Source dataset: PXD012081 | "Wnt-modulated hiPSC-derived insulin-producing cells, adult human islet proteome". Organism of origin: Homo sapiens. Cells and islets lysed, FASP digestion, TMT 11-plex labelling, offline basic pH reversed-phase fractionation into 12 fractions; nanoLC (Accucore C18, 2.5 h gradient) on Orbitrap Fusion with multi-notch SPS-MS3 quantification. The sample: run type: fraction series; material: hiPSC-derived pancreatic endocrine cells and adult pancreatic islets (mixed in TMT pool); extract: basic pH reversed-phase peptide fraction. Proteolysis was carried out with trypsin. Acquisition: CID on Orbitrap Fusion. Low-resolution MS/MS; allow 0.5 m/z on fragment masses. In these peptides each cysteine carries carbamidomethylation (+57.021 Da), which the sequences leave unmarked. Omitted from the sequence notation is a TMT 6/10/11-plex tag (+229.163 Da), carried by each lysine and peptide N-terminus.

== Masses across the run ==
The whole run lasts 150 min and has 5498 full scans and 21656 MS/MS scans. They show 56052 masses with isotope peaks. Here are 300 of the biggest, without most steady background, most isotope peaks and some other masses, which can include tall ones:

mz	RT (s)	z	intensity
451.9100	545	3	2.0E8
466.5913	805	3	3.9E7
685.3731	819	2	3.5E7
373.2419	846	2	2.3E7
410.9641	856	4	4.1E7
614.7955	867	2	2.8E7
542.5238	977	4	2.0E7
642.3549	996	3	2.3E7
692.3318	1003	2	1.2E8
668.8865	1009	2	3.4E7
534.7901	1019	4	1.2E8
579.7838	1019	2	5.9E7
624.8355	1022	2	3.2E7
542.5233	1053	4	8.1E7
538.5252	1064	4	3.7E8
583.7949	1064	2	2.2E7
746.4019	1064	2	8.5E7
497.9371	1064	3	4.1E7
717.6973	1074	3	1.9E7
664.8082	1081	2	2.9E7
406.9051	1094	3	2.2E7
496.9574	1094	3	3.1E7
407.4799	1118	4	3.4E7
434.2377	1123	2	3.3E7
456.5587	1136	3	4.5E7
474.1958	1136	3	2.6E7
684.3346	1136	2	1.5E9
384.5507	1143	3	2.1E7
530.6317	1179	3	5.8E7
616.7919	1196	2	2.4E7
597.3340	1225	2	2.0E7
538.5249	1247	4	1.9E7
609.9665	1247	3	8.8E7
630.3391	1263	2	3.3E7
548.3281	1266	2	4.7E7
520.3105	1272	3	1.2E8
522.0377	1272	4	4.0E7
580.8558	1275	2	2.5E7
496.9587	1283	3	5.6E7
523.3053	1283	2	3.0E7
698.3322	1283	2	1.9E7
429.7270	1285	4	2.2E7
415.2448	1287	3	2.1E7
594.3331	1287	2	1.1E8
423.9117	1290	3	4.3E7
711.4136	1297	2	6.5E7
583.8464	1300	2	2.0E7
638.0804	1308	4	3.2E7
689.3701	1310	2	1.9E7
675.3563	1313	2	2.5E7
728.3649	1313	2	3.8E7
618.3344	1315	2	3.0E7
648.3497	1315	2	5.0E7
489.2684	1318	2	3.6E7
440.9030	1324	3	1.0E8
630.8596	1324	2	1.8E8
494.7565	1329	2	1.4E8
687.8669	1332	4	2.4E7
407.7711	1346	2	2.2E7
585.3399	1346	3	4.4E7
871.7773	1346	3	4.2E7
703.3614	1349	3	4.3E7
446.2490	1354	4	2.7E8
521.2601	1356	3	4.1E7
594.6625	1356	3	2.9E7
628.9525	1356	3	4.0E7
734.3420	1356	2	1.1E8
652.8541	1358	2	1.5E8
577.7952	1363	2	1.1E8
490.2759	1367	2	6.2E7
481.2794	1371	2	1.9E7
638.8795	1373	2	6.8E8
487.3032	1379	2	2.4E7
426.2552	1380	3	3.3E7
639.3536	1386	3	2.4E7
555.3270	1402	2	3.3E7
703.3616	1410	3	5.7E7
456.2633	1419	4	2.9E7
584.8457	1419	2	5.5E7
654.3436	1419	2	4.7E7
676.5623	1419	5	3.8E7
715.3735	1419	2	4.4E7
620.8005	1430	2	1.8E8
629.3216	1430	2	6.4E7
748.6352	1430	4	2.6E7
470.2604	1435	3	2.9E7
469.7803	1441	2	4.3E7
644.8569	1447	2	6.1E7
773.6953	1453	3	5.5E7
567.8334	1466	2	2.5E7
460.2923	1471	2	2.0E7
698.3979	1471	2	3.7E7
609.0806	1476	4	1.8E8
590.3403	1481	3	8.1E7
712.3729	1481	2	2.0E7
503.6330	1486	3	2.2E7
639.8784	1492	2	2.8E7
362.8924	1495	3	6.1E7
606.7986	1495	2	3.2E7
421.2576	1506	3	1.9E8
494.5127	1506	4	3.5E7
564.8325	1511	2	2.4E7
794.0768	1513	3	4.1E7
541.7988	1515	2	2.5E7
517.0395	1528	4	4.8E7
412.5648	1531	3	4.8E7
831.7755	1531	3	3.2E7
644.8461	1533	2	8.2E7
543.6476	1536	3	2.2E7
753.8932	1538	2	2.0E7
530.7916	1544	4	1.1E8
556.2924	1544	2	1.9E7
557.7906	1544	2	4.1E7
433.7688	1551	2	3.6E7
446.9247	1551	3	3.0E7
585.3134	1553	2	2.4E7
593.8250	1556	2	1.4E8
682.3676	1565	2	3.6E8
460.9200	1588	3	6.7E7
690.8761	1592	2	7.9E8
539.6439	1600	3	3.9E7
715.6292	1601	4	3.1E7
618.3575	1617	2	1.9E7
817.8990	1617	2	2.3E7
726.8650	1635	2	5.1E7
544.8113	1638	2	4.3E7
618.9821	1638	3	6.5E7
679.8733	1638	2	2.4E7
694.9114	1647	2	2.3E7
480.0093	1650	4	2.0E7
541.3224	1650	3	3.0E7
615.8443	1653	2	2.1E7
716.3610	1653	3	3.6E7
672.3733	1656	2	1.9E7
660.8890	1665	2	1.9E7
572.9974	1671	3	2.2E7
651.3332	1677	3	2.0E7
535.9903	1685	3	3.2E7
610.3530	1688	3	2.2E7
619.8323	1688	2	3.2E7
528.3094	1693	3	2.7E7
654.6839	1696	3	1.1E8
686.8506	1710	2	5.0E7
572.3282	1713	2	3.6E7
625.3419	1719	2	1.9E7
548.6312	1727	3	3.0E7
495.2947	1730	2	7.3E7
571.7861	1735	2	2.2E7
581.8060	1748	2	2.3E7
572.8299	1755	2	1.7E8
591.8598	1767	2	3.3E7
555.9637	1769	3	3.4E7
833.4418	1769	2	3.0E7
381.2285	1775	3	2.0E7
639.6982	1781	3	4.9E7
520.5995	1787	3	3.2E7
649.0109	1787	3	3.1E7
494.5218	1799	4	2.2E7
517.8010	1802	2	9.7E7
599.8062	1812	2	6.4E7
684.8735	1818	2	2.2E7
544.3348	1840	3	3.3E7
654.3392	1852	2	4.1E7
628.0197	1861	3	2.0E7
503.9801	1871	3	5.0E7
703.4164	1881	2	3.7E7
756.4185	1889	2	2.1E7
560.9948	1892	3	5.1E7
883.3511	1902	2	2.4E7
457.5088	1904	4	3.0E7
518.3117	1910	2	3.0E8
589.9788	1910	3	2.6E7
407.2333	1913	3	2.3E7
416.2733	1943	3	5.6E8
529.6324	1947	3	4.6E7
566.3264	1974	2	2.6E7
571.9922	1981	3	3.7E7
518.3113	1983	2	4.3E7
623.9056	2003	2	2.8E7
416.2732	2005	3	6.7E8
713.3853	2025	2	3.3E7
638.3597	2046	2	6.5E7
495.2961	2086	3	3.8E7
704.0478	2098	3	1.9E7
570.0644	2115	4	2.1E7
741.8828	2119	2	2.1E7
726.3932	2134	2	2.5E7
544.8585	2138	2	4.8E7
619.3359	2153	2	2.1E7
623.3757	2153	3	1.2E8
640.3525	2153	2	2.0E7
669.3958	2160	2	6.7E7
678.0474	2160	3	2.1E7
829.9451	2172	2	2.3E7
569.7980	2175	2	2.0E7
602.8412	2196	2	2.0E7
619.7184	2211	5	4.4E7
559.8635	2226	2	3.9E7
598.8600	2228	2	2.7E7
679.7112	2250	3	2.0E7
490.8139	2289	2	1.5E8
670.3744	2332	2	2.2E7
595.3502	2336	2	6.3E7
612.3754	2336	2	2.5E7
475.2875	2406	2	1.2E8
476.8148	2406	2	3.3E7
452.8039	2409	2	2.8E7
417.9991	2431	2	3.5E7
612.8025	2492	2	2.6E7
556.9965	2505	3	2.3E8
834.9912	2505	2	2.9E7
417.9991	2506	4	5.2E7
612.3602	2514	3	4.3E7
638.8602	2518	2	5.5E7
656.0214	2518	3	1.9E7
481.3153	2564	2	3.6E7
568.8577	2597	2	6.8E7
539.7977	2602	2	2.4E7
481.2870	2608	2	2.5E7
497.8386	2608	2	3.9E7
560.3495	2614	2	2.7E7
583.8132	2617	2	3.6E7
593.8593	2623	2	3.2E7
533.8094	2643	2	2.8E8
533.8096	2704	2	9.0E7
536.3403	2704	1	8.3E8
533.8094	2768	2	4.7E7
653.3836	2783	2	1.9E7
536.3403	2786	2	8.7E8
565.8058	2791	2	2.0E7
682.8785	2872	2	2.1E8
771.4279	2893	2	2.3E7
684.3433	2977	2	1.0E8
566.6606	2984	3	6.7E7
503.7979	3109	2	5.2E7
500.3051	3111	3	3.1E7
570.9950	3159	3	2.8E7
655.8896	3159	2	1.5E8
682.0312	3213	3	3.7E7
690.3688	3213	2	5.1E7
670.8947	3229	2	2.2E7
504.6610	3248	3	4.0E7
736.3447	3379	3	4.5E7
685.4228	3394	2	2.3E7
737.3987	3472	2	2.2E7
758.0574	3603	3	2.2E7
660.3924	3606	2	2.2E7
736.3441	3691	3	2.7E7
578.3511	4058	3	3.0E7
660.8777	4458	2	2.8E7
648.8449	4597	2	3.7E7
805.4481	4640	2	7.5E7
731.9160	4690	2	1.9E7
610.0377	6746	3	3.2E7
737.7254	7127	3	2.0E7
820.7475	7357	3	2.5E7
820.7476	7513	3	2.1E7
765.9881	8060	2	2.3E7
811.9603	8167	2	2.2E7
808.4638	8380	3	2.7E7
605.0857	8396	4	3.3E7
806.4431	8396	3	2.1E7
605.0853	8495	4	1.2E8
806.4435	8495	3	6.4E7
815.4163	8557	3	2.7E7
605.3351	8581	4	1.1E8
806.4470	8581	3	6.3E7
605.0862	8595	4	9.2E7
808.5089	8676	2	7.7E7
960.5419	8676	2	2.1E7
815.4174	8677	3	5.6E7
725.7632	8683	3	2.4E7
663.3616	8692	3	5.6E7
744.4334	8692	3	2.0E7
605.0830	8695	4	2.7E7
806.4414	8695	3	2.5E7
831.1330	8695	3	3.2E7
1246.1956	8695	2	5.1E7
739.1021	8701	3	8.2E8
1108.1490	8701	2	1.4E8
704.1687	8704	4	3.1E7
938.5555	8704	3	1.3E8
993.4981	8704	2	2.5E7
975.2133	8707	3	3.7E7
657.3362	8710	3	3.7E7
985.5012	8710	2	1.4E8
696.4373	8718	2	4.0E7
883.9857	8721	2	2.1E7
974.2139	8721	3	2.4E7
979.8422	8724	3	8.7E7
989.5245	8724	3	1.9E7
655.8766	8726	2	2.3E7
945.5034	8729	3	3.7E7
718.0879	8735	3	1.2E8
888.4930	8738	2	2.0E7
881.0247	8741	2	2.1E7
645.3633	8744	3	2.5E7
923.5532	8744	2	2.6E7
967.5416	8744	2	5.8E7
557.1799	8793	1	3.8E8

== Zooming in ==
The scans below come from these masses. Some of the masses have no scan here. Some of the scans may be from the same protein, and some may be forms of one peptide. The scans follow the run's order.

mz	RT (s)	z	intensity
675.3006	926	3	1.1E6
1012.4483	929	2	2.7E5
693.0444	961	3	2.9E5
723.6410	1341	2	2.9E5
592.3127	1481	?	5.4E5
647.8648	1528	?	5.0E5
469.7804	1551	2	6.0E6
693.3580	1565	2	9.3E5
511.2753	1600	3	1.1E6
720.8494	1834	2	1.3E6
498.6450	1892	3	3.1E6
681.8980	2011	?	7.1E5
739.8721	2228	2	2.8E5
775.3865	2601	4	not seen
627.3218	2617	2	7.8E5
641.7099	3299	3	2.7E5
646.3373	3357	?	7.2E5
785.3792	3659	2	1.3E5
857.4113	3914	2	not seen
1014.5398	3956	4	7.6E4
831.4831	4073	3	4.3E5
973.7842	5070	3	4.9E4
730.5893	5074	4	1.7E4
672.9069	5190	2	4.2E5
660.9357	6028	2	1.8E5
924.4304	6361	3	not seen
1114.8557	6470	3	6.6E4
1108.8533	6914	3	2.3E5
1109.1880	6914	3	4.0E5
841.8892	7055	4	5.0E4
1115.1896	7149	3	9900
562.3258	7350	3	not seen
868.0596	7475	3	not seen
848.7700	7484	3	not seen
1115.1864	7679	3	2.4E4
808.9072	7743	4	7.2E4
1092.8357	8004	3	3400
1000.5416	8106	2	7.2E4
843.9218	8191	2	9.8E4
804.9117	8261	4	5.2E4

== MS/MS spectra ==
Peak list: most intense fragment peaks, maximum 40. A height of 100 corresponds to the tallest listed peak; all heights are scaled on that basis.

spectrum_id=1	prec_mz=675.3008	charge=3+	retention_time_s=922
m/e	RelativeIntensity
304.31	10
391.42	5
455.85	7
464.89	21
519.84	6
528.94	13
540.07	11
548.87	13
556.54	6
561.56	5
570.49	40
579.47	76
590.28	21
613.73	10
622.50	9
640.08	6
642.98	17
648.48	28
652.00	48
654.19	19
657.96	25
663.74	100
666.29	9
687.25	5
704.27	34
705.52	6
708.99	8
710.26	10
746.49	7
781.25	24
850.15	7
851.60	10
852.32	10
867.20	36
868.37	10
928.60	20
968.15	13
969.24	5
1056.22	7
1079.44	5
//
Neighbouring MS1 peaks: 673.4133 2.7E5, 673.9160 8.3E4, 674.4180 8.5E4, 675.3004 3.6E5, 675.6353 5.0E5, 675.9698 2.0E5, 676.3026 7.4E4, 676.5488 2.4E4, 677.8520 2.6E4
Fragment ions:
- 304.31: y2
- 464.89: b6++
- 519.84: b7-H2O++
- 528.94: b7++
- 548.87: y9++
- 570.49: b8-H2O++
- 579.47: b8++
- 590.28: y5
- 613.73: y10-NH3++ or y10-H2O++
- 622.50: y10++
- 652.00: b9-H2O++
- 657.96: y11++
- 687.25: y6-NH3
- 704.27: y6
- 708.99: b10-H2O++
- 710.26: b4
- 746.49: b11++
- 781.25: b5
- 867.20: y7
- 868.37: y7 isotope
- 928.60: b6
- 968.15: y8
- 969.24: y8 isotope
- 1056.22: b7
- 1079.44: y9-NH3
Putative peptide: TYTDAM[Oxidation]QTYNGNDER (near certain, 99%)
From: Tetraspanin-7 (TSPAN7, P41732)

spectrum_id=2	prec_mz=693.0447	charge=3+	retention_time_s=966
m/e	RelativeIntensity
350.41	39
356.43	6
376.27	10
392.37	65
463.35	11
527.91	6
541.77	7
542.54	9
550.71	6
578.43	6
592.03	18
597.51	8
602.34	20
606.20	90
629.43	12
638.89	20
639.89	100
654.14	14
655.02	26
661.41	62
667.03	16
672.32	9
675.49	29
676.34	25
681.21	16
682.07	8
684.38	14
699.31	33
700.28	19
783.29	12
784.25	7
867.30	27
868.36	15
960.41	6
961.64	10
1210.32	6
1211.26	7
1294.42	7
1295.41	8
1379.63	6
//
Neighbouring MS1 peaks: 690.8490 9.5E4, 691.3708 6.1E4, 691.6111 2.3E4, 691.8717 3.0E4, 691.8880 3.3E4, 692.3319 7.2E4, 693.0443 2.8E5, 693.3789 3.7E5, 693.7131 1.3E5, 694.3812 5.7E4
Fragment ions:
- 350.41: y4++
- 376.27: y1
- 392.37: b5++
- 541.77: b8++
- 602.34: y3
- 606.20: b9++
- 638.89: y10-H2O++
- 654.14: b10++
- 699.31: y4
- 700.28: y4 isotope
- 783.29: b5
- 784.25: b5 isotope
- 867.30: y6
- 868.36: y6 isotope
- 1210.32: b9
- 1294.42: y10
Putative peptide: RGPQDGNQQPAPPEK (near certain, 99%)
From: Pleckstrin homology domain-containing family O member 1 (PLEKHO1, Q53GL0)

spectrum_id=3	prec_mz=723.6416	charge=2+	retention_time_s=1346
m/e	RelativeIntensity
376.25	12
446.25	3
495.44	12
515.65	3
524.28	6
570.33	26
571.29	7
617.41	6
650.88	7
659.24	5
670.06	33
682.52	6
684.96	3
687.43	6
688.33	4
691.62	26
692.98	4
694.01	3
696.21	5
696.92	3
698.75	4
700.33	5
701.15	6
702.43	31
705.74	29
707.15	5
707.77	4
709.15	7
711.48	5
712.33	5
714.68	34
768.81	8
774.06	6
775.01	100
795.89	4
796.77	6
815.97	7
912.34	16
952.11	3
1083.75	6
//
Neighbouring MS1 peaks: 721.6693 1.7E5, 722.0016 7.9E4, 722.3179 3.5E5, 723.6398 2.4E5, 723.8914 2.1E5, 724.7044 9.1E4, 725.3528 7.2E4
Fragment ions: -
Putative peptide: unassigned

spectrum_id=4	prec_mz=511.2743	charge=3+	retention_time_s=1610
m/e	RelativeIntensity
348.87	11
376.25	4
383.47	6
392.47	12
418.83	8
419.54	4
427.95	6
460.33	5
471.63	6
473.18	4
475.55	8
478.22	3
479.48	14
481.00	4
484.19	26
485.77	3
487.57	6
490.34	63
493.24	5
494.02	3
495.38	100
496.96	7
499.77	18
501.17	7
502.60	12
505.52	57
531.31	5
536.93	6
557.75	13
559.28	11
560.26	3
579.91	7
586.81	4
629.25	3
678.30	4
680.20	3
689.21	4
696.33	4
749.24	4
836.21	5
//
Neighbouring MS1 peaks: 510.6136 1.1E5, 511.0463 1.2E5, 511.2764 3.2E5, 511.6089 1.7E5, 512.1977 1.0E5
Fragment ions:
- 348.87: b4++
- 392.47: b5++
- 460.33: y4
- 501.17: b7++
- 505.52: precursor-H2O+++
- 536.93: b8++
- 559.28: b3
- 560.26: b3 isotope
- 696.33: b4
- 749.24: y7
Putative peptide: DTLHSAM[Oxidation]AVVSR (near certain, 99%)
From: E3 ubiquitin-protein ligase HECTD1 (HECTD1, Q9ULT8)

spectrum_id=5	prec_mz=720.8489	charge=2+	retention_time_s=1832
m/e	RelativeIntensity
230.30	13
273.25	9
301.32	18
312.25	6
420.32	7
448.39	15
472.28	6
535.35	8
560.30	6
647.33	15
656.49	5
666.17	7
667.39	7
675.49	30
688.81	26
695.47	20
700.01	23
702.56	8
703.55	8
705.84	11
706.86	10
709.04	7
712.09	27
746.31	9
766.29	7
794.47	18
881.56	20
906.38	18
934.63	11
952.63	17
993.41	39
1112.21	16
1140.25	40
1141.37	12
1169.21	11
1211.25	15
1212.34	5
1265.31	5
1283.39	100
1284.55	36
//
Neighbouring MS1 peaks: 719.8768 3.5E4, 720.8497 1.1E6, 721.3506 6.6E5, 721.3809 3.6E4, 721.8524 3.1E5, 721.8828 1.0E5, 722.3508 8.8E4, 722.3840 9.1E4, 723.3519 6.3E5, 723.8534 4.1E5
Fragment ions:
- 273.25: a1
- 301.32: b1
- 312.25: y3-NH3
- 420.32: a2
- 448.39: b2
- 472.28: y4-NH3
- 535.35: b3
- 560.30: y5
- 647.33: y6
- 695.47: b4
- 712.09: precursor-H2O++
- 746.31: y7
- 794.47: b5
- 881.56: b6
- 906.38: y8
- 934.63: b7-H2O
- 952.63: b7
- 993.41: y9
- 1140.25: y10
- 1141.37: y10 isotope
Putative peptide: AFSCVSACGPR (near certain, 99%)

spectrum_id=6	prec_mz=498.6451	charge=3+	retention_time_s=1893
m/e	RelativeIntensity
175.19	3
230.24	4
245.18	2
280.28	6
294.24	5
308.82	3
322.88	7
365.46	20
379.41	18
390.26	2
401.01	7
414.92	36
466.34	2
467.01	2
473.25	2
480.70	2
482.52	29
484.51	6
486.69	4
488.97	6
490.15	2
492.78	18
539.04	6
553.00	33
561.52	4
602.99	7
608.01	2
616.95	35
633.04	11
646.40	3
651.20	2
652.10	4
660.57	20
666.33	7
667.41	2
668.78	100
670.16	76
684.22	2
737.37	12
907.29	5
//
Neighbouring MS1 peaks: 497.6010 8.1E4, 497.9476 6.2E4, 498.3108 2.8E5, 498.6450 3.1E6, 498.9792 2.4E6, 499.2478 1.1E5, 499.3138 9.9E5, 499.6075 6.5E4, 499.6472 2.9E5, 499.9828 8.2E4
Fragment ions:
- 175.19: y1
- 245.18: y2-NH3
- 294.24: b1++
- 322.88: b2++
- 379.41: b3++
- 390.26: y3
- 414.92: b4++
- 492.78: precursor-H2O+++
- 553.00: b6++
- 616.95: b7++
- 660.57: b8++
- 666.33: y5
- 667.41: y5 isotope
- 737.37: y6
- 907.29: y8
Putative peptide: KGLAYIQSR (near certain, 99%)
From: TBC1 domain family member 23 (TBC1D23, Q9NUY8)

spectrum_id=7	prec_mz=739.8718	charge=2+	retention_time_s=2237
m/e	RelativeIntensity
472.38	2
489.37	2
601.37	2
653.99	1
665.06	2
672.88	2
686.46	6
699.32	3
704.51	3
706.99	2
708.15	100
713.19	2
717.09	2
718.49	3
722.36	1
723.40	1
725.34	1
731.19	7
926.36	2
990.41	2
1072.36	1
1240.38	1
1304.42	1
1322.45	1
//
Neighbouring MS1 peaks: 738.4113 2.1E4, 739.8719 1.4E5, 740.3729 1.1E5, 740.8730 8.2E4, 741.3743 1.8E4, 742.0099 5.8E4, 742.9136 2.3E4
Fragment ions: -
Putative peptide: IEEM[Oxidation]LENAER (very likely, 90%)
From: Double-strand break repair protein MRE11 (MRE11, P49959)

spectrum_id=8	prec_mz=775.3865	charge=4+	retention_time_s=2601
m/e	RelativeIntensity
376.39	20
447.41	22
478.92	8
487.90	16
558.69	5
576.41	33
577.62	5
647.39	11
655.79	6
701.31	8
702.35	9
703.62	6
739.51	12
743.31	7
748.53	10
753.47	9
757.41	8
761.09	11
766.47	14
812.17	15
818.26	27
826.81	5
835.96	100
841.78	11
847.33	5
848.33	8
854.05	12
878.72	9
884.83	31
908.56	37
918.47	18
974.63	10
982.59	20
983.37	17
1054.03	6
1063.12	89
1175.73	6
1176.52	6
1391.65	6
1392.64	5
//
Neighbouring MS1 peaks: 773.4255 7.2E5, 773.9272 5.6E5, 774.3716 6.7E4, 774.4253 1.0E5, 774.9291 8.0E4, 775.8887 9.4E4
Fragment ions:
- 376.39: y1
- 447.41: y2
- 487.90: y7++
- 576.41: y3
- 647.39: y4
- 748.53: y5
- 761.09: b10++
- 854.05: b12++
- 918.47: b13++
- 974.63: y7
- 1054.03: b15-H2O++
- 1063.12: b15++
Putative peptide: LSTSQDAACKDAEECPETAEAK (near certain, 99%)
From: Serine/threonine-protein phosphatase 6 regulatory subunit 3 (PPP6R3, Q5H9R7)

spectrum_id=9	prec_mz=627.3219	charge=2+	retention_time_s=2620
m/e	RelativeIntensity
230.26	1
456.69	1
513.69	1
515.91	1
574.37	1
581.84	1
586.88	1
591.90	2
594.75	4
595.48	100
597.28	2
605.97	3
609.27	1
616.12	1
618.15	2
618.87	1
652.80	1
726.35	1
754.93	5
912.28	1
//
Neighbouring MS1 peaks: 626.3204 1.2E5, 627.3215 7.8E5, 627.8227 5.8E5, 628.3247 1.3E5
Fragment ions: -
Putative peptide: GLLQCM[Oxidation]MR (long shot, 35%); else GLLQCMM[Oxidation]R (long shot, 25%); else anything else (toss-up, 40%)
These differ only in where the modification sits.
From: Phosphorylase b kinase regulatory subunit alpha, liver isoform (PHKA2, P46019), if the peptide is right

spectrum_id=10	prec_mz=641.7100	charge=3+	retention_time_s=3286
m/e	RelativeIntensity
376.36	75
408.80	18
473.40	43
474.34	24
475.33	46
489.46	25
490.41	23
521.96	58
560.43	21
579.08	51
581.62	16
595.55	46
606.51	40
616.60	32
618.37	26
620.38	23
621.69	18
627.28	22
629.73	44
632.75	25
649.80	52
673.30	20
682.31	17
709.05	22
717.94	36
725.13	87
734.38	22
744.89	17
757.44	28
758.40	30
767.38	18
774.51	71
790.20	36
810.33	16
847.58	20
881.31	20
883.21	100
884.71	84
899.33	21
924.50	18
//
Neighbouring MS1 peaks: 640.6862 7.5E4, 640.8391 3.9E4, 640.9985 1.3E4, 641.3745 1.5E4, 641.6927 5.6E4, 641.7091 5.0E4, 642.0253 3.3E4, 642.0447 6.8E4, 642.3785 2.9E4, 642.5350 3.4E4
Fragment ions:
- 376.36: y1
- 408.80: b4++
- 489.46: y2
- 521.96: b6++
- 560.43: y3
- 595.55: b7++
- 682.31: b9++
- 709.05: b10-H2O++
- 717.94: b10++
- 734.38: y5
- 774.51: b11++
- 790.20: y11++
Putative peptide: DKGGPEFSSALK (near certain, 99%)
From: Protein AATF (AATF, Q9NY61)

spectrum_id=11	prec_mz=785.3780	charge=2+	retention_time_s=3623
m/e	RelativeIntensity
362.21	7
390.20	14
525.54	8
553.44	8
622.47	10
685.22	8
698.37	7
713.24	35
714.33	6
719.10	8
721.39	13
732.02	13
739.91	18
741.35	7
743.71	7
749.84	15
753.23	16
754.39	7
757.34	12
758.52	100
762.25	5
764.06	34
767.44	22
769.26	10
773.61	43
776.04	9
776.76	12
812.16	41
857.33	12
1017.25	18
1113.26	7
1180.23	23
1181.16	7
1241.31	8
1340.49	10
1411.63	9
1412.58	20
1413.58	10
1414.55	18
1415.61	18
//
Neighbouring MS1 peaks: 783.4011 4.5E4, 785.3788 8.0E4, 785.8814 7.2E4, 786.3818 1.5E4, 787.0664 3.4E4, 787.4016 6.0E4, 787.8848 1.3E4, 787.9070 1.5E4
Fragment ions:
- 362.21: a1
- 390.20: b1
- 685.22: a3
- 713.24: b3
- 714.33: b3 isotope
- 741.35: y7-NH3
- 758.52: y7
- 776.04: precursor-H2O++
- 812.16: b4
- 857.33: y8
- 1017.25: y9
- 1113.26: b7
- 1180.23: y10
- 1181.16: y10 isotope
- 1241.31: b8
Putative peptide: CYCVPGFQGPR (near certain, 99%)
From: Protein crumbs homolog 2 (CRB2, Q5IJ48)

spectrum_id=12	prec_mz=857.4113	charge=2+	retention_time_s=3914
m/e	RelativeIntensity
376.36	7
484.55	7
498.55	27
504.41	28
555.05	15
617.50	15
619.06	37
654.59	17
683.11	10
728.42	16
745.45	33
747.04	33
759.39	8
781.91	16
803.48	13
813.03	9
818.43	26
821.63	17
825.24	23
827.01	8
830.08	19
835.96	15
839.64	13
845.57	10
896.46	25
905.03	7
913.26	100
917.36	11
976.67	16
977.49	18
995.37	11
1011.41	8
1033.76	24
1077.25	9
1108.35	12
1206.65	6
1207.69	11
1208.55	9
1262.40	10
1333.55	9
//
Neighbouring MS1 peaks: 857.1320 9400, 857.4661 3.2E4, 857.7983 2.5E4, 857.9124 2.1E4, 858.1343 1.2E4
Fragment ions:
- 818.43: b5
- 825.24: y6
- 896.46: y7
- 1011.41: y8
Putative peptide: CLAEN[Deamidated]AVYLCDR (toss-up, 45%); else anything else (toss-up, 55%)
From: Ubiquitin carboxyl-terminal hydrolase 9X (USP9X, Q93008) (or a close relative), if the peptide is right

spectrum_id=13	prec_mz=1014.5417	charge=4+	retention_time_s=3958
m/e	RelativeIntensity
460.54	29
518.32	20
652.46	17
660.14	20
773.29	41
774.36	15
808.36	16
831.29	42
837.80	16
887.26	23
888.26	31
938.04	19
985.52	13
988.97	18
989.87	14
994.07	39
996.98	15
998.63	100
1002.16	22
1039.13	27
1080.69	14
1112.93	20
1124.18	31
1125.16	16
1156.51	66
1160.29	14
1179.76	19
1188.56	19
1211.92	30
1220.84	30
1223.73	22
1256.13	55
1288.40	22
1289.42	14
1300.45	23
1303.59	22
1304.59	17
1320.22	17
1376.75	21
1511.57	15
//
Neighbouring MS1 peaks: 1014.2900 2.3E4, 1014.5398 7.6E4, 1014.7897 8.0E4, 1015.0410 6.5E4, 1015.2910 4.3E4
Fragment ions:
- 652.46: y7++
- 831.29: y8++ or y16-H2O+++
- 888.26: b6
- 938.04: y10++
- 1002.16: b7
- 1039.13: y12++
- 1156.51: y14++
- 1160.29: b9
- 1188.56: b20-H2O++ or y6-H2O
- 1256.13: y16++
- 1288.40: b10
- 1289.42: b10 isotope
- 1303.59: y7
- 1304.59: y7 isotope
- 1320.22: y17++
Putative peptide: N[Deamidated]TNTINNGTQQQAQSM[Oxidation]TTTIKPGDDWKK via the M+1 peak (long shot, 30%); else NTNTINN[Deamidated]GTQQQAQSM[Oxidation]TTTIKPGDDWKK via the M+1 peak (long shot, 25%); else NTN[Deamidated]TINNGTQQQAQSM[Oxidation]TTTIKPGDDWKK via the M+1 peak (long shot, 15%); else NTNTIN[Deamidated]NGTQQQAQSM[Oxidation]TTTIKPGDDWKK via the M+1 peak (long shot, 10%); else anything else (long shot, 20%)
From: Probable ATP-dependent RNA helicase DDX6 (DDX6, P26196)

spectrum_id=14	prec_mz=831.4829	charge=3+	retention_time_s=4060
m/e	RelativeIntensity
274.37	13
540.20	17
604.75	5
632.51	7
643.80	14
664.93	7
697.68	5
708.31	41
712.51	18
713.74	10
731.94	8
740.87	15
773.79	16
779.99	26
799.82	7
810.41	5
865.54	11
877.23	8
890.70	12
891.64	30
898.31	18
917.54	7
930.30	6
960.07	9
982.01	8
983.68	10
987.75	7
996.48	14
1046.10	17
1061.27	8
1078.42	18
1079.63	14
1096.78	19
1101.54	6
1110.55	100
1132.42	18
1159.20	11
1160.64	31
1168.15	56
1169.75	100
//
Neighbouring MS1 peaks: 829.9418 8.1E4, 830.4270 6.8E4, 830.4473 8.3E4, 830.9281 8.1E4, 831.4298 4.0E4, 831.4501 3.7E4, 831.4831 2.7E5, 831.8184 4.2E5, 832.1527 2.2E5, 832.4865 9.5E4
Fragment ions:
- 274.37: y2
- 540.20: b6++
- 604.75: b7++
- 643.80: y9++
- 697.68: b13+++
- 708.31: y10++
- 712.51: y6
- 740.87: b14+++
- 773.79: b15+++
- 996.48: b12++
- 1046.10: b13++
- 1061.27: y14++
- 1096.78: y15++
- 1110.55: b14++
Putative peptide: AAFSKDESKEPIVEVR (near certain, 99%)
From: Neural cell adhesion molecule 1 (NCAM1, P13591)

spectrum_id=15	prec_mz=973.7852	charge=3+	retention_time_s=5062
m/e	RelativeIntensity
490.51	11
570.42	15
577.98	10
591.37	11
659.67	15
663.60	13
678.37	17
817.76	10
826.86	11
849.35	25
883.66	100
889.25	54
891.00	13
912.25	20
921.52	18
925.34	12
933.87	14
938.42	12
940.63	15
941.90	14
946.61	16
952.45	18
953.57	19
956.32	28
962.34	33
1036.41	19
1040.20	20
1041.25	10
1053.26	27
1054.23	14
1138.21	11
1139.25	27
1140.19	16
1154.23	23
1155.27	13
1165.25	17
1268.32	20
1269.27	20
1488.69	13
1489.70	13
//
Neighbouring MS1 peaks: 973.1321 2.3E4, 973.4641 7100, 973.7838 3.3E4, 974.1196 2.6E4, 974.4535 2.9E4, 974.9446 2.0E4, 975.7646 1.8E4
Fragment ions:
- 591.37: y3
- 659.67: y10++
- 678.37: y4
- 849.35: y6
- 883.66: b12++
- 891.00: y14++
- 912.25: b5
- 933.87: b13++
- 940.63: y15++
- 962.34: b14++
- 1040.20: b6
- 1041.25: b6 isotope
- 1053.26: y8
- 1054.23: y8 isotope
- 1139.25: b7
- 1140.19: b7 isotope
- 1154.23: y9
- 1155.27: y9 isotope
- 1165.25: b18++
- 1268.32: b8
- 1269.27: b8 isotope
Putative peptide: FM[Oxidation]CEVQVEGYNYTGM[Oxidation]GNSTNK (near certain, 99%)
From: ATP-dependent RNA helicase A (DHX9, Q08211)

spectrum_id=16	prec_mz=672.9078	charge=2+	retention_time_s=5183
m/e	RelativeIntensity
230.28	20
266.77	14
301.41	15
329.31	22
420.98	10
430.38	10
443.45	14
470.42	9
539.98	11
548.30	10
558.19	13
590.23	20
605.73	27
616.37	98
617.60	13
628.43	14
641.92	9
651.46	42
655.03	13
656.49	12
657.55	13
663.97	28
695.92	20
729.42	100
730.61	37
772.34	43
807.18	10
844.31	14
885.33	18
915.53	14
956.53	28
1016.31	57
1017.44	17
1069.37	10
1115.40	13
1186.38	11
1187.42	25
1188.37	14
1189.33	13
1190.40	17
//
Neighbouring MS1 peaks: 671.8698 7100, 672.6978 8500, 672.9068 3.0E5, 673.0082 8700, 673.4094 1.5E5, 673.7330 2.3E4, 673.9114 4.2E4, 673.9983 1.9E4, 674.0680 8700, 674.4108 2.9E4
Fragment ions:
- 301.41: a1
- 329.31: b1
- 430.38: b2
- 616.37: b4
- 663.97: precursor-H2O++
- 729.42: y7
- 730.61: y7 isotope
- 772.34: b6
- 844.31: y8
- 885.33: b7
- 915.53: y9
- 956.53: b8
- 1016.31: y10
- 1017.44: y10 isotope
Putative peptide: VTADGVIALTR (near certain, 99%)
From: Tetratricopeptide repeat protein 28 (TTC28, Q96AY4)

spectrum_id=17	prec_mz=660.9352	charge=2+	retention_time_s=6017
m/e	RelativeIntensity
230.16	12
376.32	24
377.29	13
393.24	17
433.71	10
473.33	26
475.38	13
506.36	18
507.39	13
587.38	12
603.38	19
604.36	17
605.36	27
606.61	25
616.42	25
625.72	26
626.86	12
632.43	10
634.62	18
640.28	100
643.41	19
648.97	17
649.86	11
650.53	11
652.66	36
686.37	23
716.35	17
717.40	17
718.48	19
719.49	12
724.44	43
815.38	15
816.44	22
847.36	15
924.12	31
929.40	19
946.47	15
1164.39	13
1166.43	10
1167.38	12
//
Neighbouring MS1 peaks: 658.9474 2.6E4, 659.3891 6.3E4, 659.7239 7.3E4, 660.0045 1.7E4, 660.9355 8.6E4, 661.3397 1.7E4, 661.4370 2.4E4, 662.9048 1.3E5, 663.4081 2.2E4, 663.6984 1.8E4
Fragment ions:
- 376.32: y1
- 393.24: b1
- 475.38: y2
- 506.36: b2
- 587.38: b3-H2O
- 603.38: y3
- 605.36: b3
- 716.35: y4
- 718.48: b4
Putative peptide: YIVIQVK (near certain, 99%)
From: Ral GTPase-activating protein subunit alpha-1 (RALGAPA1, Q6GYQ0)

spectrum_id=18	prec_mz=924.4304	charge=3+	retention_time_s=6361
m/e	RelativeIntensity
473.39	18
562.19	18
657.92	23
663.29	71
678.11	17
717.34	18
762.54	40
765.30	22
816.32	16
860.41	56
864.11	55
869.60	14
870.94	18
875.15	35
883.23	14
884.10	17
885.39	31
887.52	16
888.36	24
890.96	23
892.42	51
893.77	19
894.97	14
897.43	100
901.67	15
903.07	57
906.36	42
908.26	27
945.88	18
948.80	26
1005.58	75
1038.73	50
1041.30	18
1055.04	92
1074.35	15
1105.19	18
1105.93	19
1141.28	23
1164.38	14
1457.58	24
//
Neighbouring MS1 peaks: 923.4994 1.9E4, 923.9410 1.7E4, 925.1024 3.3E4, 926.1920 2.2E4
Fragment ions:
- 562.19: y6
- 657.92: y14++
- 663.29: y7
- 678.11: b4
- 762.54: y8
- 765.30: b5
- 875.15: y9
- 883.23: b15-H2O++
- 892.42: b15++
- 948.80: b16++
- 1005.58: b17++
- 1055.04: b18++
- 1105.93: b19++
- 1457.58: b11
Putative peptide: VEGYSVGCECSPGGDLLVTGSADGR (very likely, 90%)
From: WD repeat-containing protein 25 (WDR25, Q64LD2)

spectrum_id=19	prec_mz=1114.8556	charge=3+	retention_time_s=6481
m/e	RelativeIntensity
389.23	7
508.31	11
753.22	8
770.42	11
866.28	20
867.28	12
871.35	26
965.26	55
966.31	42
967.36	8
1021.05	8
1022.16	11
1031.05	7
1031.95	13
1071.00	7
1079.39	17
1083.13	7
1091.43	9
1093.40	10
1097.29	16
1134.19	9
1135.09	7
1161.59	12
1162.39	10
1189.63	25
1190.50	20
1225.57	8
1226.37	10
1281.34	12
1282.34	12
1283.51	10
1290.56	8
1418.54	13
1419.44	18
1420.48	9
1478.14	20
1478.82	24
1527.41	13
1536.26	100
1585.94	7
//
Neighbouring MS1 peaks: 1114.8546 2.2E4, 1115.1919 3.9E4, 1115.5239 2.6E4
Fragment ions:
- 389.23: y3
- 508.31: b2
- 753.22: b5
- 866.28: b6
- 867.28: b6 isotope
- 965.26: b7
- 966.31: b7 isotope
- 1021.05: y8
- 1031.95: b17++
- 1091.43: a9
- 1134.19: y9
- 1135.09: y9 isotope
- 1161.59: b19++
- 1189.63: y20++
- 1225.57: b20++
- 1281.34: y10
- 1282.34: y10 isotope
- 1418.54: y11
- 1478.14: b24++
Putative peptide: YDGSTIVPGEQGAEYQHFIQQCTDDVR (very likely, 90%)
From: Coactosin-like protein (COTL1, Q14019)

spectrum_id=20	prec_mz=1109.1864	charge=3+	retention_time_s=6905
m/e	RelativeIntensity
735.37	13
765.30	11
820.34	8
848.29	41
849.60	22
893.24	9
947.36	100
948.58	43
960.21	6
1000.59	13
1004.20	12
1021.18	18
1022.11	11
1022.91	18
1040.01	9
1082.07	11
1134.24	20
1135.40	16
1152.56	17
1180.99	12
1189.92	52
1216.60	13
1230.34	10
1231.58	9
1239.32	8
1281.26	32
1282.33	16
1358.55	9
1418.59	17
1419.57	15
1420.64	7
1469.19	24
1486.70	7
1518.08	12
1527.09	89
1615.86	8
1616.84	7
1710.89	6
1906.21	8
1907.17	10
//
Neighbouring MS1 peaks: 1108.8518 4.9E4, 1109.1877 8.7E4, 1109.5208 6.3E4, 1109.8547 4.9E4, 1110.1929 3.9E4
Fragment ions: -
Putative peptide: unassigned

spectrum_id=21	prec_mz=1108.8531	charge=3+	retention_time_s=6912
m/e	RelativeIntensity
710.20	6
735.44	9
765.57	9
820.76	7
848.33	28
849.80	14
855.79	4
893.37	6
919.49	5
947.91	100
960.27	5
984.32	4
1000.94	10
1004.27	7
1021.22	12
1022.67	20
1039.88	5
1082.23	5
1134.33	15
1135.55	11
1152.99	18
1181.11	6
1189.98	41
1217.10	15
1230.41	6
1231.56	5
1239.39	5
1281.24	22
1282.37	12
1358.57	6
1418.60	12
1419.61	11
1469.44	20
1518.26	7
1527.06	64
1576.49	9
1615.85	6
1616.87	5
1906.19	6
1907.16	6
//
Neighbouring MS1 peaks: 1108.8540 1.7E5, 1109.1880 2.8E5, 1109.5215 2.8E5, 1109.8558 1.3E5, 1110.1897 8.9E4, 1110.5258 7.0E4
Fragment ions:
- 735.44: b5
- 848.33: b6
- 855.79: y13++
- 893.37: y7
- 919.49: a7
- 984.32: y16++
- 1004.27: y8-NH3
- 1021.22: y8
- 1022.67: b17++
- 1134.33: y9
- 1152.99: b19++
- 1189.98: y20++
- 1239.39: y21++
- 1358.57: b11
- 1418.60: y11
- 1419.61: y11 isotope
- 1615.85: b14
- 1616.87: b14 isotope
Putative peptide: YD[Dehydrated]GSTIVPGEQGAEYQHFIQQCTDDVR (toss-up, 45%); else YDGST[Dehydrated]IVPGEQGAEYQHFIQQCTDDVR (long shot, 35%); else YDGS[Dehydrated]TIVPGEQGAEYQHFIQQCTDDVR (long shot, 5%); else anything else (long shot, 15%)
These differ only in where the modification sits.
From: Coactosin-like protein (COTL1, Q14019)

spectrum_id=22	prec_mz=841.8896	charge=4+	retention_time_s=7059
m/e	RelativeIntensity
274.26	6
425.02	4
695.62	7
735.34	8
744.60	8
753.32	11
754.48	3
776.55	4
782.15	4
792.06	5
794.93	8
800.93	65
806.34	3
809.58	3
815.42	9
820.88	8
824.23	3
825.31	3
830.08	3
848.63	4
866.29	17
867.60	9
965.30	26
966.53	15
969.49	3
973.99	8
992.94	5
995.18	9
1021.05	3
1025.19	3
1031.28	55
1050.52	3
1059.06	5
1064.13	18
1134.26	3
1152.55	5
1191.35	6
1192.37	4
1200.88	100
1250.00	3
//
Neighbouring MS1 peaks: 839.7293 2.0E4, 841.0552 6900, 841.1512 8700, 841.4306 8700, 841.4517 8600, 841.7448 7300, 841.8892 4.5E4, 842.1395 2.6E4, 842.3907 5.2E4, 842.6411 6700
Fragment ions:
- 274.26: y2
- 735.34: b5-H2O
- 753.32: b5
- 754.48: b5 isotope
- 794.93: y20-H2O+++ or y20-NH3+++
- 800.93: y20+++
- 866.29: b6
- 965.30: b7
- 973.99: b16++
- 995.18: y16++
- 1059.06: y17++
- 1134.26: y9
- 1200.88: y20++
- 1250.00: y21++
Putative peptide: YDGSTIVPGEQGAEYQHFIQQCTDDVR and a sodium ion in place of a proton (+21.982 Da), position not fixed by the fragments (toss-up, 40%); else anything else (toss-up, 60%)
From: Coactosin-like protein (COTL1, Q14019), if the peptide is right

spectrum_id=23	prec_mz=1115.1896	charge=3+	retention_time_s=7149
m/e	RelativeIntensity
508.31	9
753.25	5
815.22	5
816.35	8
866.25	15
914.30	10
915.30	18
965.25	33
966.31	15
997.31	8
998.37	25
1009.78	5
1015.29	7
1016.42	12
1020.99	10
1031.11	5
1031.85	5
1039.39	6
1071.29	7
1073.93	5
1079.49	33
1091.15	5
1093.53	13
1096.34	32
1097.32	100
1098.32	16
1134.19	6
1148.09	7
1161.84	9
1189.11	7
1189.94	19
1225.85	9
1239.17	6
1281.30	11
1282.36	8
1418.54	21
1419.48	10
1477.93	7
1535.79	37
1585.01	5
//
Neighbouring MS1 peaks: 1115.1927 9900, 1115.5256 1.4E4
Fragment ions:
- 508.31: b2
- 753.25: b5
- 866.25: b6
- 965.25: b7
- 966.31: b7 isotope
- 1020.99: y8
- 1031.11: b17++
- 1096.34: b18-H2O++ or b18-NH3++
- 1134.19: y9
- 1161.84: b19++
- 1189.94: y20++
- 1225.85: b20++
- 1239.17: y21++
- 1281.30: y10
- 1282.36: y10 isotope
- 1418.54: y11
- 1419.48: y11 isotope
- 1477.93: b24++
- 1585.01: b26++
Putative peptide: YDGSTIVPGEQGAEYQHFIQQCTDDVR via the M+1 peak (toss-up, 60%); else YDGSTIVPGEQGAEYQ[Deamidated]HFIQQCTDDVR (long shot, 10%); else YDGSTIVPGEQ[Deamidated]GAEYQHFIQQCTDDVR (long shot, 10%); else anything else (long shot, 20%)
From: Coactosin-like protein (COTL1, Q14019)

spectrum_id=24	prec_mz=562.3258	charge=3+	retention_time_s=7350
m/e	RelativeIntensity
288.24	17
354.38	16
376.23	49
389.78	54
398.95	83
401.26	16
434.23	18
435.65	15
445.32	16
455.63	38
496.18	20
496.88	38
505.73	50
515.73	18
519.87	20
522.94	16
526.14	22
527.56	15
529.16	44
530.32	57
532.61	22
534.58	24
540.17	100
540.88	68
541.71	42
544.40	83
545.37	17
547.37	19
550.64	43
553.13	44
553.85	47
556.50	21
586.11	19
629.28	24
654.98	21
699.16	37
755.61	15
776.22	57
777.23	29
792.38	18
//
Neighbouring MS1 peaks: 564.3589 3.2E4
Fragment ions:
- 288.24: y2
- 398.95: b6++
- 401.26: y3
- 445.32: y7++
- 455.63: b7++
- 519.87: b8-H2O++
- 529.16: b8++
- 556.50: precursor-H2O+++
- 629.28: y5
Putative peptide: HIGTSAIM[Oxidation]DLLLR (toss-up, 60%); else HIGTSALM[Oxidation]DLLLR (toss-up, 40%)
Leucine and isoleucine cannot be told apart here.
From: Serine/threonine-protein phosphatase 6 regulatory subunit 3 (PPP6R3, Q5H9R7) (or a close relative)

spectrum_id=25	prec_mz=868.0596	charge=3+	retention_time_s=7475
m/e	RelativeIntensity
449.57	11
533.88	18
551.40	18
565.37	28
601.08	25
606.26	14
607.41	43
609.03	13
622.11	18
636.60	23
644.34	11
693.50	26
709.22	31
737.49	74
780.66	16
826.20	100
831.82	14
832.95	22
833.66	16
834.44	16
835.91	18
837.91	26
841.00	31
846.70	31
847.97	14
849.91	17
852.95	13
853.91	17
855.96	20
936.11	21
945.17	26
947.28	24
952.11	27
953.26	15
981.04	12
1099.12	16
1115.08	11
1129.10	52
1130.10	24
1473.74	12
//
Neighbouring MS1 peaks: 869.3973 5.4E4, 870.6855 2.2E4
Fragment ions:
- 533.88: b7++
- 607.41: b8++
- 709.22: y6
- 737.49: b10++
- 826.20: y13++
- 947.28: b13++
- 1129.10: y9
- 1130.10: y9 isotope
- 1473.74: b10
Putative peptide: HPEIFVNFMEPCYGSCTER (very likely, 90%)
From: Nuclear pore complex protein Nup214 (NUP214, P35658)

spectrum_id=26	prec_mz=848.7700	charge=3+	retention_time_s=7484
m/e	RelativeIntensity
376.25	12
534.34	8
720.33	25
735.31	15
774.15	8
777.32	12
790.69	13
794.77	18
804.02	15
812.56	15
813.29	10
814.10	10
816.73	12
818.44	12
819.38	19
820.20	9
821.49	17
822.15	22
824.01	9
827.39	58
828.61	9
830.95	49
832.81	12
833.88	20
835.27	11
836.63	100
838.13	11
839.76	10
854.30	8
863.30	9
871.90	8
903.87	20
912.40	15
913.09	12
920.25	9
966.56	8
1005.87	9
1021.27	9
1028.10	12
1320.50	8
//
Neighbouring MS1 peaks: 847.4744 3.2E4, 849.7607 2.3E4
Fragment ions:
- 376.25: y1
- 534.34: y3
- 720.33: y4
- 777.32: b11++
- 804.02: b12-H2O++
- 813.29: b12++
- 819.38: y5
- 820.20: y5 isotope
- 854.30: b13-H2O++
- 863.30: b13++
- 903.87: b14-H2O++
- 913.09: b14++
- 920.25: y6
- 1005.87: b15++
- 1028.10: y16++
Putative peptide: LFTAHN[Deamidated]NM[Oxidation]TNYATVWASK (long shot, 35%); else LFTAHNNM[Oxidation]TN[Deamidated]YATVWASK (long shot, 30%); else LFTAHNN[Deamidated]M[Oxidation]TNYATVWASK (long shot, 15%); else anything else (long shot, 20%)
These differ only in where the modification sits.
From: ATP-dependent RNA helicase A (DHX9, Q08211), if the peptide is right

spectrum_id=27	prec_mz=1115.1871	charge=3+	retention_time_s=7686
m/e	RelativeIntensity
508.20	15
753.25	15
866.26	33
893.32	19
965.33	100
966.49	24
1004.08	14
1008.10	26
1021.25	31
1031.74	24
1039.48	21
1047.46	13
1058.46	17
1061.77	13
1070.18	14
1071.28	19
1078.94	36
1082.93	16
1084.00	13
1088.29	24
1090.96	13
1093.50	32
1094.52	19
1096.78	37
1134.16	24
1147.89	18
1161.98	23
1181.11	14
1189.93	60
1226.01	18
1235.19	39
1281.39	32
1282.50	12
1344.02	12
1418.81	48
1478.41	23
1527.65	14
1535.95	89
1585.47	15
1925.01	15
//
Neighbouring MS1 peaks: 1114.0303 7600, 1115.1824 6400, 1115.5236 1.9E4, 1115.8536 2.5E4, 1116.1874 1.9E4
Fragment ions:
- 508.20: b2
- 753.25: b5
- 866.26: b6
- 893.32: y7
- 965.33: b7
- 966.49: b7 isotope
- 1021.25: y8
- 1031.74: b17++
- 1039.48: y17-H2O++
- 1161.98: b19++
- 1189.93: y20++
- 1226.01: b20++
- 1281.39: y10
- 1282.50: y10 isotope
- 1418.81: y25++
- 1478.41: b24++
- 1535.95: b25++
- 1585.47: b26++
Putative peptide: YDGSTIVPGEQGAEYQ[Deamidated]HFIQQCTDDVR (toss-up, 45%); else YDGSTIVPGEQ[Deamidated]GAEYQHFIQQCTDDVR (long shot, 30%); else anything else (long shot, 25%)
These differ only in where the modification sits.
From: Coactosin-like protein (COTL1, Q14019), if the peptide is right

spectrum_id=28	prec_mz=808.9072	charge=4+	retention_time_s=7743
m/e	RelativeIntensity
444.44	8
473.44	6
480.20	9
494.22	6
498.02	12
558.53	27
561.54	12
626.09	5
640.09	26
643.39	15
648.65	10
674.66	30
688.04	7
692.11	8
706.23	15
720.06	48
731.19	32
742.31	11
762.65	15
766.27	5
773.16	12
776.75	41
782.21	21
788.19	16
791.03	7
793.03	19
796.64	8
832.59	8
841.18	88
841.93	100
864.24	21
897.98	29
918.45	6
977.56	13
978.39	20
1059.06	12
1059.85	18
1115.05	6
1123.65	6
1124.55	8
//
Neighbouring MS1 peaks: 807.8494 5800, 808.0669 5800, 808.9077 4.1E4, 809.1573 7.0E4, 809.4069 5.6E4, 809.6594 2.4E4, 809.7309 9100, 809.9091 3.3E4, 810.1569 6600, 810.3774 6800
Fragment ions:
- 444.44: b5++
- 480.20: b2
- 498.02: y6++
- 558.53: b7++
- 561.54: y13+++
- 640.09: b8++
- 643.39: b3
- 648.65: y9++
- 692.11: y10++
- 720.06: b9++
- 742.31: y11++
- 776.75: b10++
- 793.03: y12++
- 841.93: y13++
- 864.24: y20+++
- 897.98: y14++
- 918.45: y21+++
- 977.56: y6-NH3
- 978.39: y15++
- 1059.85: y16++
- 1115.05: y17-H2O++
Putative peptide: LHYPM[Oxidation]VEYCIPTTSGEDVRDFTK (near certain, 99%)
From: Utrophin (UTRN, P46939)

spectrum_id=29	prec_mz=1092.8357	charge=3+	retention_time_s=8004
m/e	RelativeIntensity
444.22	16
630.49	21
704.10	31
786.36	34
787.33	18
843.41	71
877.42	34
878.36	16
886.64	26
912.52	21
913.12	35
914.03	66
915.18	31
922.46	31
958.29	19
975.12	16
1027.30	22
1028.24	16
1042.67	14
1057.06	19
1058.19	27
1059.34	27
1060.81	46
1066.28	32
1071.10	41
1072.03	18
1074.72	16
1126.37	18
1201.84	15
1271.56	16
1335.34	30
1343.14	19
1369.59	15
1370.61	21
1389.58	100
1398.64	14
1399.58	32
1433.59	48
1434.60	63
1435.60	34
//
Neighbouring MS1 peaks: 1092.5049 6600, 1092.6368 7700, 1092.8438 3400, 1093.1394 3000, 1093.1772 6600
Fragment ions:
- 786.36: b11++
- 843.41: b12++
- 922.46: b14++
- 958.29: y8
- 1389.58: b10-H2O
- 1433.59: y13
Putative peptide: DQ[Deamidated]ATGICHFFYDSAPSGAYGTM[Oxidation]TYLTR (long shot, 30%); else DQATGICHFFYDSAPSGAYGTM[Oxidation]TYLTR via the M+1 peak (long shot, 15%); else anything else (toss-up, 55%)
Deamidation and a 13C precursor both add about 1 Da.
From: Phosphorylase b kinase regulatory subunit alpha, liver isoform (PHKA2, P46019), if the peptide is right

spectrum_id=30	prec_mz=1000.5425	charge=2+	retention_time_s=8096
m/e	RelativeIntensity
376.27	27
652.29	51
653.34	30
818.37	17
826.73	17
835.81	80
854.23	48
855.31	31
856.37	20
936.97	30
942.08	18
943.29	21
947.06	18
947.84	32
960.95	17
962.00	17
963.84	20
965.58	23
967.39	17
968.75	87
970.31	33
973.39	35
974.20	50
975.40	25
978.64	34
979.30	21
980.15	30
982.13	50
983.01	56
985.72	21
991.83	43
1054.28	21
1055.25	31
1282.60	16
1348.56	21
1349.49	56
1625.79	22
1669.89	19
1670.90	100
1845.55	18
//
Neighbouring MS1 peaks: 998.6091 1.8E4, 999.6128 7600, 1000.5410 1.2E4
Fragment ions:
- 376.27: y1
- 652.29: y3
- 818.37: b6
- 835.81: y13++
- 854.23: y5
- 855.31: y5 isotope
- 967.39: y6
- 991.83: precursor-H2O++
- 1054.28: y7
- 1348.56: b11
- 1669.89: y13
Putative peptide: TPGFSVQSISDFEK (near certain, 99%)
From: Protein AATF (AATF, Q9NY61)

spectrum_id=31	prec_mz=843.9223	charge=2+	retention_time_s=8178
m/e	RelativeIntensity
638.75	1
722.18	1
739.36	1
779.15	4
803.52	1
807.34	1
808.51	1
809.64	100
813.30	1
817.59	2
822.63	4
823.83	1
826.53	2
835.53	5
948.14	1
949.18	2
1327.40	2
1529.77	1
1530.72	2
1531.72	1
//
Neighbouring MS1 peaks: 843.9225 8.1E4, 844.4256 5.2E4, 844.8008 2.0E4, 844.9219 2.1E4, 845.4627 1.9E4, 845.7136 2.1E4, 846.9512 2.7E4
Fragment ions: -
Putative peptide: unidentified

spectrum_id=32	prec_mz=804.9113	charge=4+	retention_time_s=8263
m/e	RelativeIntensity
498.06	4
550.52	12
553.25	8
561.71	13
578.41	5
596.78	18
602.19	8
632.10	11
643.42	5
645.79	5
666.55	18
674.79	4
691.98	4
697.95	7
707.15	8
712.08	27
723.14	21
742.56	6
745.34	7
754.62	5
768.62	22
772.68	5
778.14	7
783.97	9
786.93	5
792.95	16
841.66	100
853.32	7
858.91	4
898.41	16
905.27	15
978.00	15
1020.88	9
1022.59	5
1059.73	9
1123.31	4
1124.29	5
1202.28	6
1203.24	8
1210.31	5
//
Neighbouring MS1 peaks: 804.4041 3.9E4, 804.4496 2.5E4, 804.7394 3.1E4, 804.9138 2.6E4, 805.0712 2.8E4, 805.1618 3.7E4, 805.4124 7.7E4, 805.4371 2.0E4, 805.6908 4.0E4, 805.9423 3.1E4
Compared with scan 28, this peptide measures about 15.98 Da lighter. Recurring here: scan 28's y10++, y11++, y12++, y13++, y13+++, y14++, y15++ and y16++. Moved by the same mass, divided by the ion's charge: scan 28's b7++ to 550.52, b8++ to 632.10, b9++ to 712.08, b10++ to 768.62.
Fragment ions:
- 550.52: b7++
- 561.71: y13+++
- 632.10: b8++
- 643.42: b3
- 691.98: y10++
- 712.08: b9++
- 742.56: y11++
- 768.62: b10++
- 783.97: y12-H2O++
- 792.95: y12++
- 841.66: y13++
- 898.41: y14++
- 978.00: y15++
- 1059.73: y16++
- 1124.29: y17++
Putative peptide: LHYPMVEYCIPTTSGEDVRDFTK (very likely, 90%)
From: Utrophin (UTRN, P46939)

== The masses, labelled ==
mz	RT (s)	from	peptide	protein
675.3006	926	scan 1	TYTDAM[Oxidation]QTYNGNDER	TSPAN7
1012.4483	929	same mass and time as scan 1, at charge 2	TYTDAM[Oxidation]QTYNGNDER	TSPAN7
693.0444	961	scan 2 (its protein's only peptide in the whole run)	RGPQDGNQQPAPPEK	PLEKHO1 (rests on one peptide)
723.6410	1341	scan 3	unlabelled	-
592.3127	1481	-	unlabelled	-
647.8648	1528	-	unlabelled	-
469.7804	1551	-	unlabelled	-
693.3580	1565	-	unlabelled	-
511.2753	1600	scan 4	DTLHSAM[Oxidation]AVVSR	HECTD1
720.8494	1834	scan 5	AFSCVSACGPR	-
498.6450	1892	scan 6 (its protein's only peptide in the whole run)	KGLAYIQSR	TBC1D23 (rests on one peptide)
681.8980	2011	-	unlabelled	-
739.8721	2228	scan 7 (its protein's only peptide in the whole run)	IEEM[Oxidation]LENAER	MRE11 (rests on one peptide)
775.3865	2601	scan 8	LSTSQDAACKDAEECPETAEAK	PPP6R3
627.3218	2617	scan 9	GLLQCM[Oxidation]MR (only a guess)	PHKA2, if the peptide is right
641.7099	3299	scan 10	DKGGPEFSSALK	AATF
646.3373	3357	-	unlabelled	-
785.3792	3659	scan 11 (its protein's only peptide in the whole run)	CYCVPGFQGPR	CRB2 (rests on one peptide)
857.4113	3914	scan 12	CLAEN[Deamidated]AVYLCDR (only a guess)	USP9X (or a close relative), if the peptide is right
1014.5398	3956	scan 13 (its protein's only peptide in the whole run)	N[Deamidated]TNTINNGTQQQAQSM[Oxidation]TTTIKPGDDWKK via the M+1 peak (uncertain)	DDX6 (rests on one peptide)
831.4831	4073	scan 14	AAFSKDESKEPIVEVR	NCAM1
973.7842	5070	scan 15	FM[Oxidation]CEVQVEGYNYTGM[Oxidation]GNSTNK	DHX9
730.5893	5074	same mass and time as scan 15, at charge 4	FM[Oxidation]CEVQVEGYNYTGM[Oxidation]GNSTNK	DHX9
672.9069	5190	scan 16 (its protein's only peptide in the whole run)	VTADGVIALTR	TTC28 (rests on one peptide)
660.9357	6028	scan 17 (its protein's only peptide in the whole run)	YIVIQVK	RALGAPA1 (rests on one peptide)
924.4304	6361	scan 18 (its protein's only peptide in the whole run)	VEGYSVGCECSPGGDLLVTGSADGR	WDR25 (rests on one peptide)
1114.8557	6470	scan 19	YDGSTIVPGEQGAEYQHFIQQCTDDVR	COTL1
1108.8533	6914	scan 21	YD[Dehydrated]GSTIVPGEQGAEYQHFIQQCTDDVR (site uncertain)	COTL1
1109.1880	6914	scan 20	unlabelled	-
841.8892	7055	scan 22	YDGSTIVPGEQGAEYQHFIQQCTDDVR, carrying a sodium ion in place of a proton (+21.982 Da) at an undetermined site (only a guess)	COTL1, if the peptide is right
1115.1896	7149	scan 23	YDGSTIVPGEQGAEYQHFIQQCTDDVR via the M+1 peak (modification uncertain)	COTL1
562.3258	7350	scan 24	HIGTSAIM[Oxidation]DLLLR (I or L uncertain)	PPP6R3 (or a close relative)
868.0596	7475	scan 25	HPEIFVNFMEPCYGSCTER	NUP214
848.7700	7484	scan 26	LFTAHN[Deamidated]NM[Oxidation]TNYATVWASK (only a guess)	DHX9, if the peptide is right
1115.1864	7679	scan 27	YDGSTIVPGEQGAEYQ[Deamidated]HFIQQCTDDVR (only a guess)	COTL1, if the peptide is right
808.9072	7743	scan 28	LHYPM[Oxidation]VEYCIPTTSGEDVRDFTK	UTRN
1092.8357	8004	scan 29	DQ[Deamidated]ATGICHFFYDSAPSGAYGTM[Oxidation]TYLTR (only a guess)	PHKA2, if the peptide is right
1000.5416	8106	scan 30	TPGFSVQSISDFEK	AATF
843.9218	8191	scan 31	unlabelled	-
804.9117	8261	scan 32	LHYPMVEYCIPTTSGEDVRDFTK	UTRN

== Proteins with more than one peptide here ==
- Scans 8 and 24: 2 peptides of Serine/threonine-protein phosphatase 6 regulatory subunit 3 (PPP6R3, Q5H9R7). These scans cover residues 156-168 and 822-843 of its 873 residues. 1 of the peptides could also come from a close relative.
- Scans 10 and 30: 2 peptides of Protein AATF (AATF, Q9NY61). These scans cover residues 146-159 and 265-276 of its 560 residues.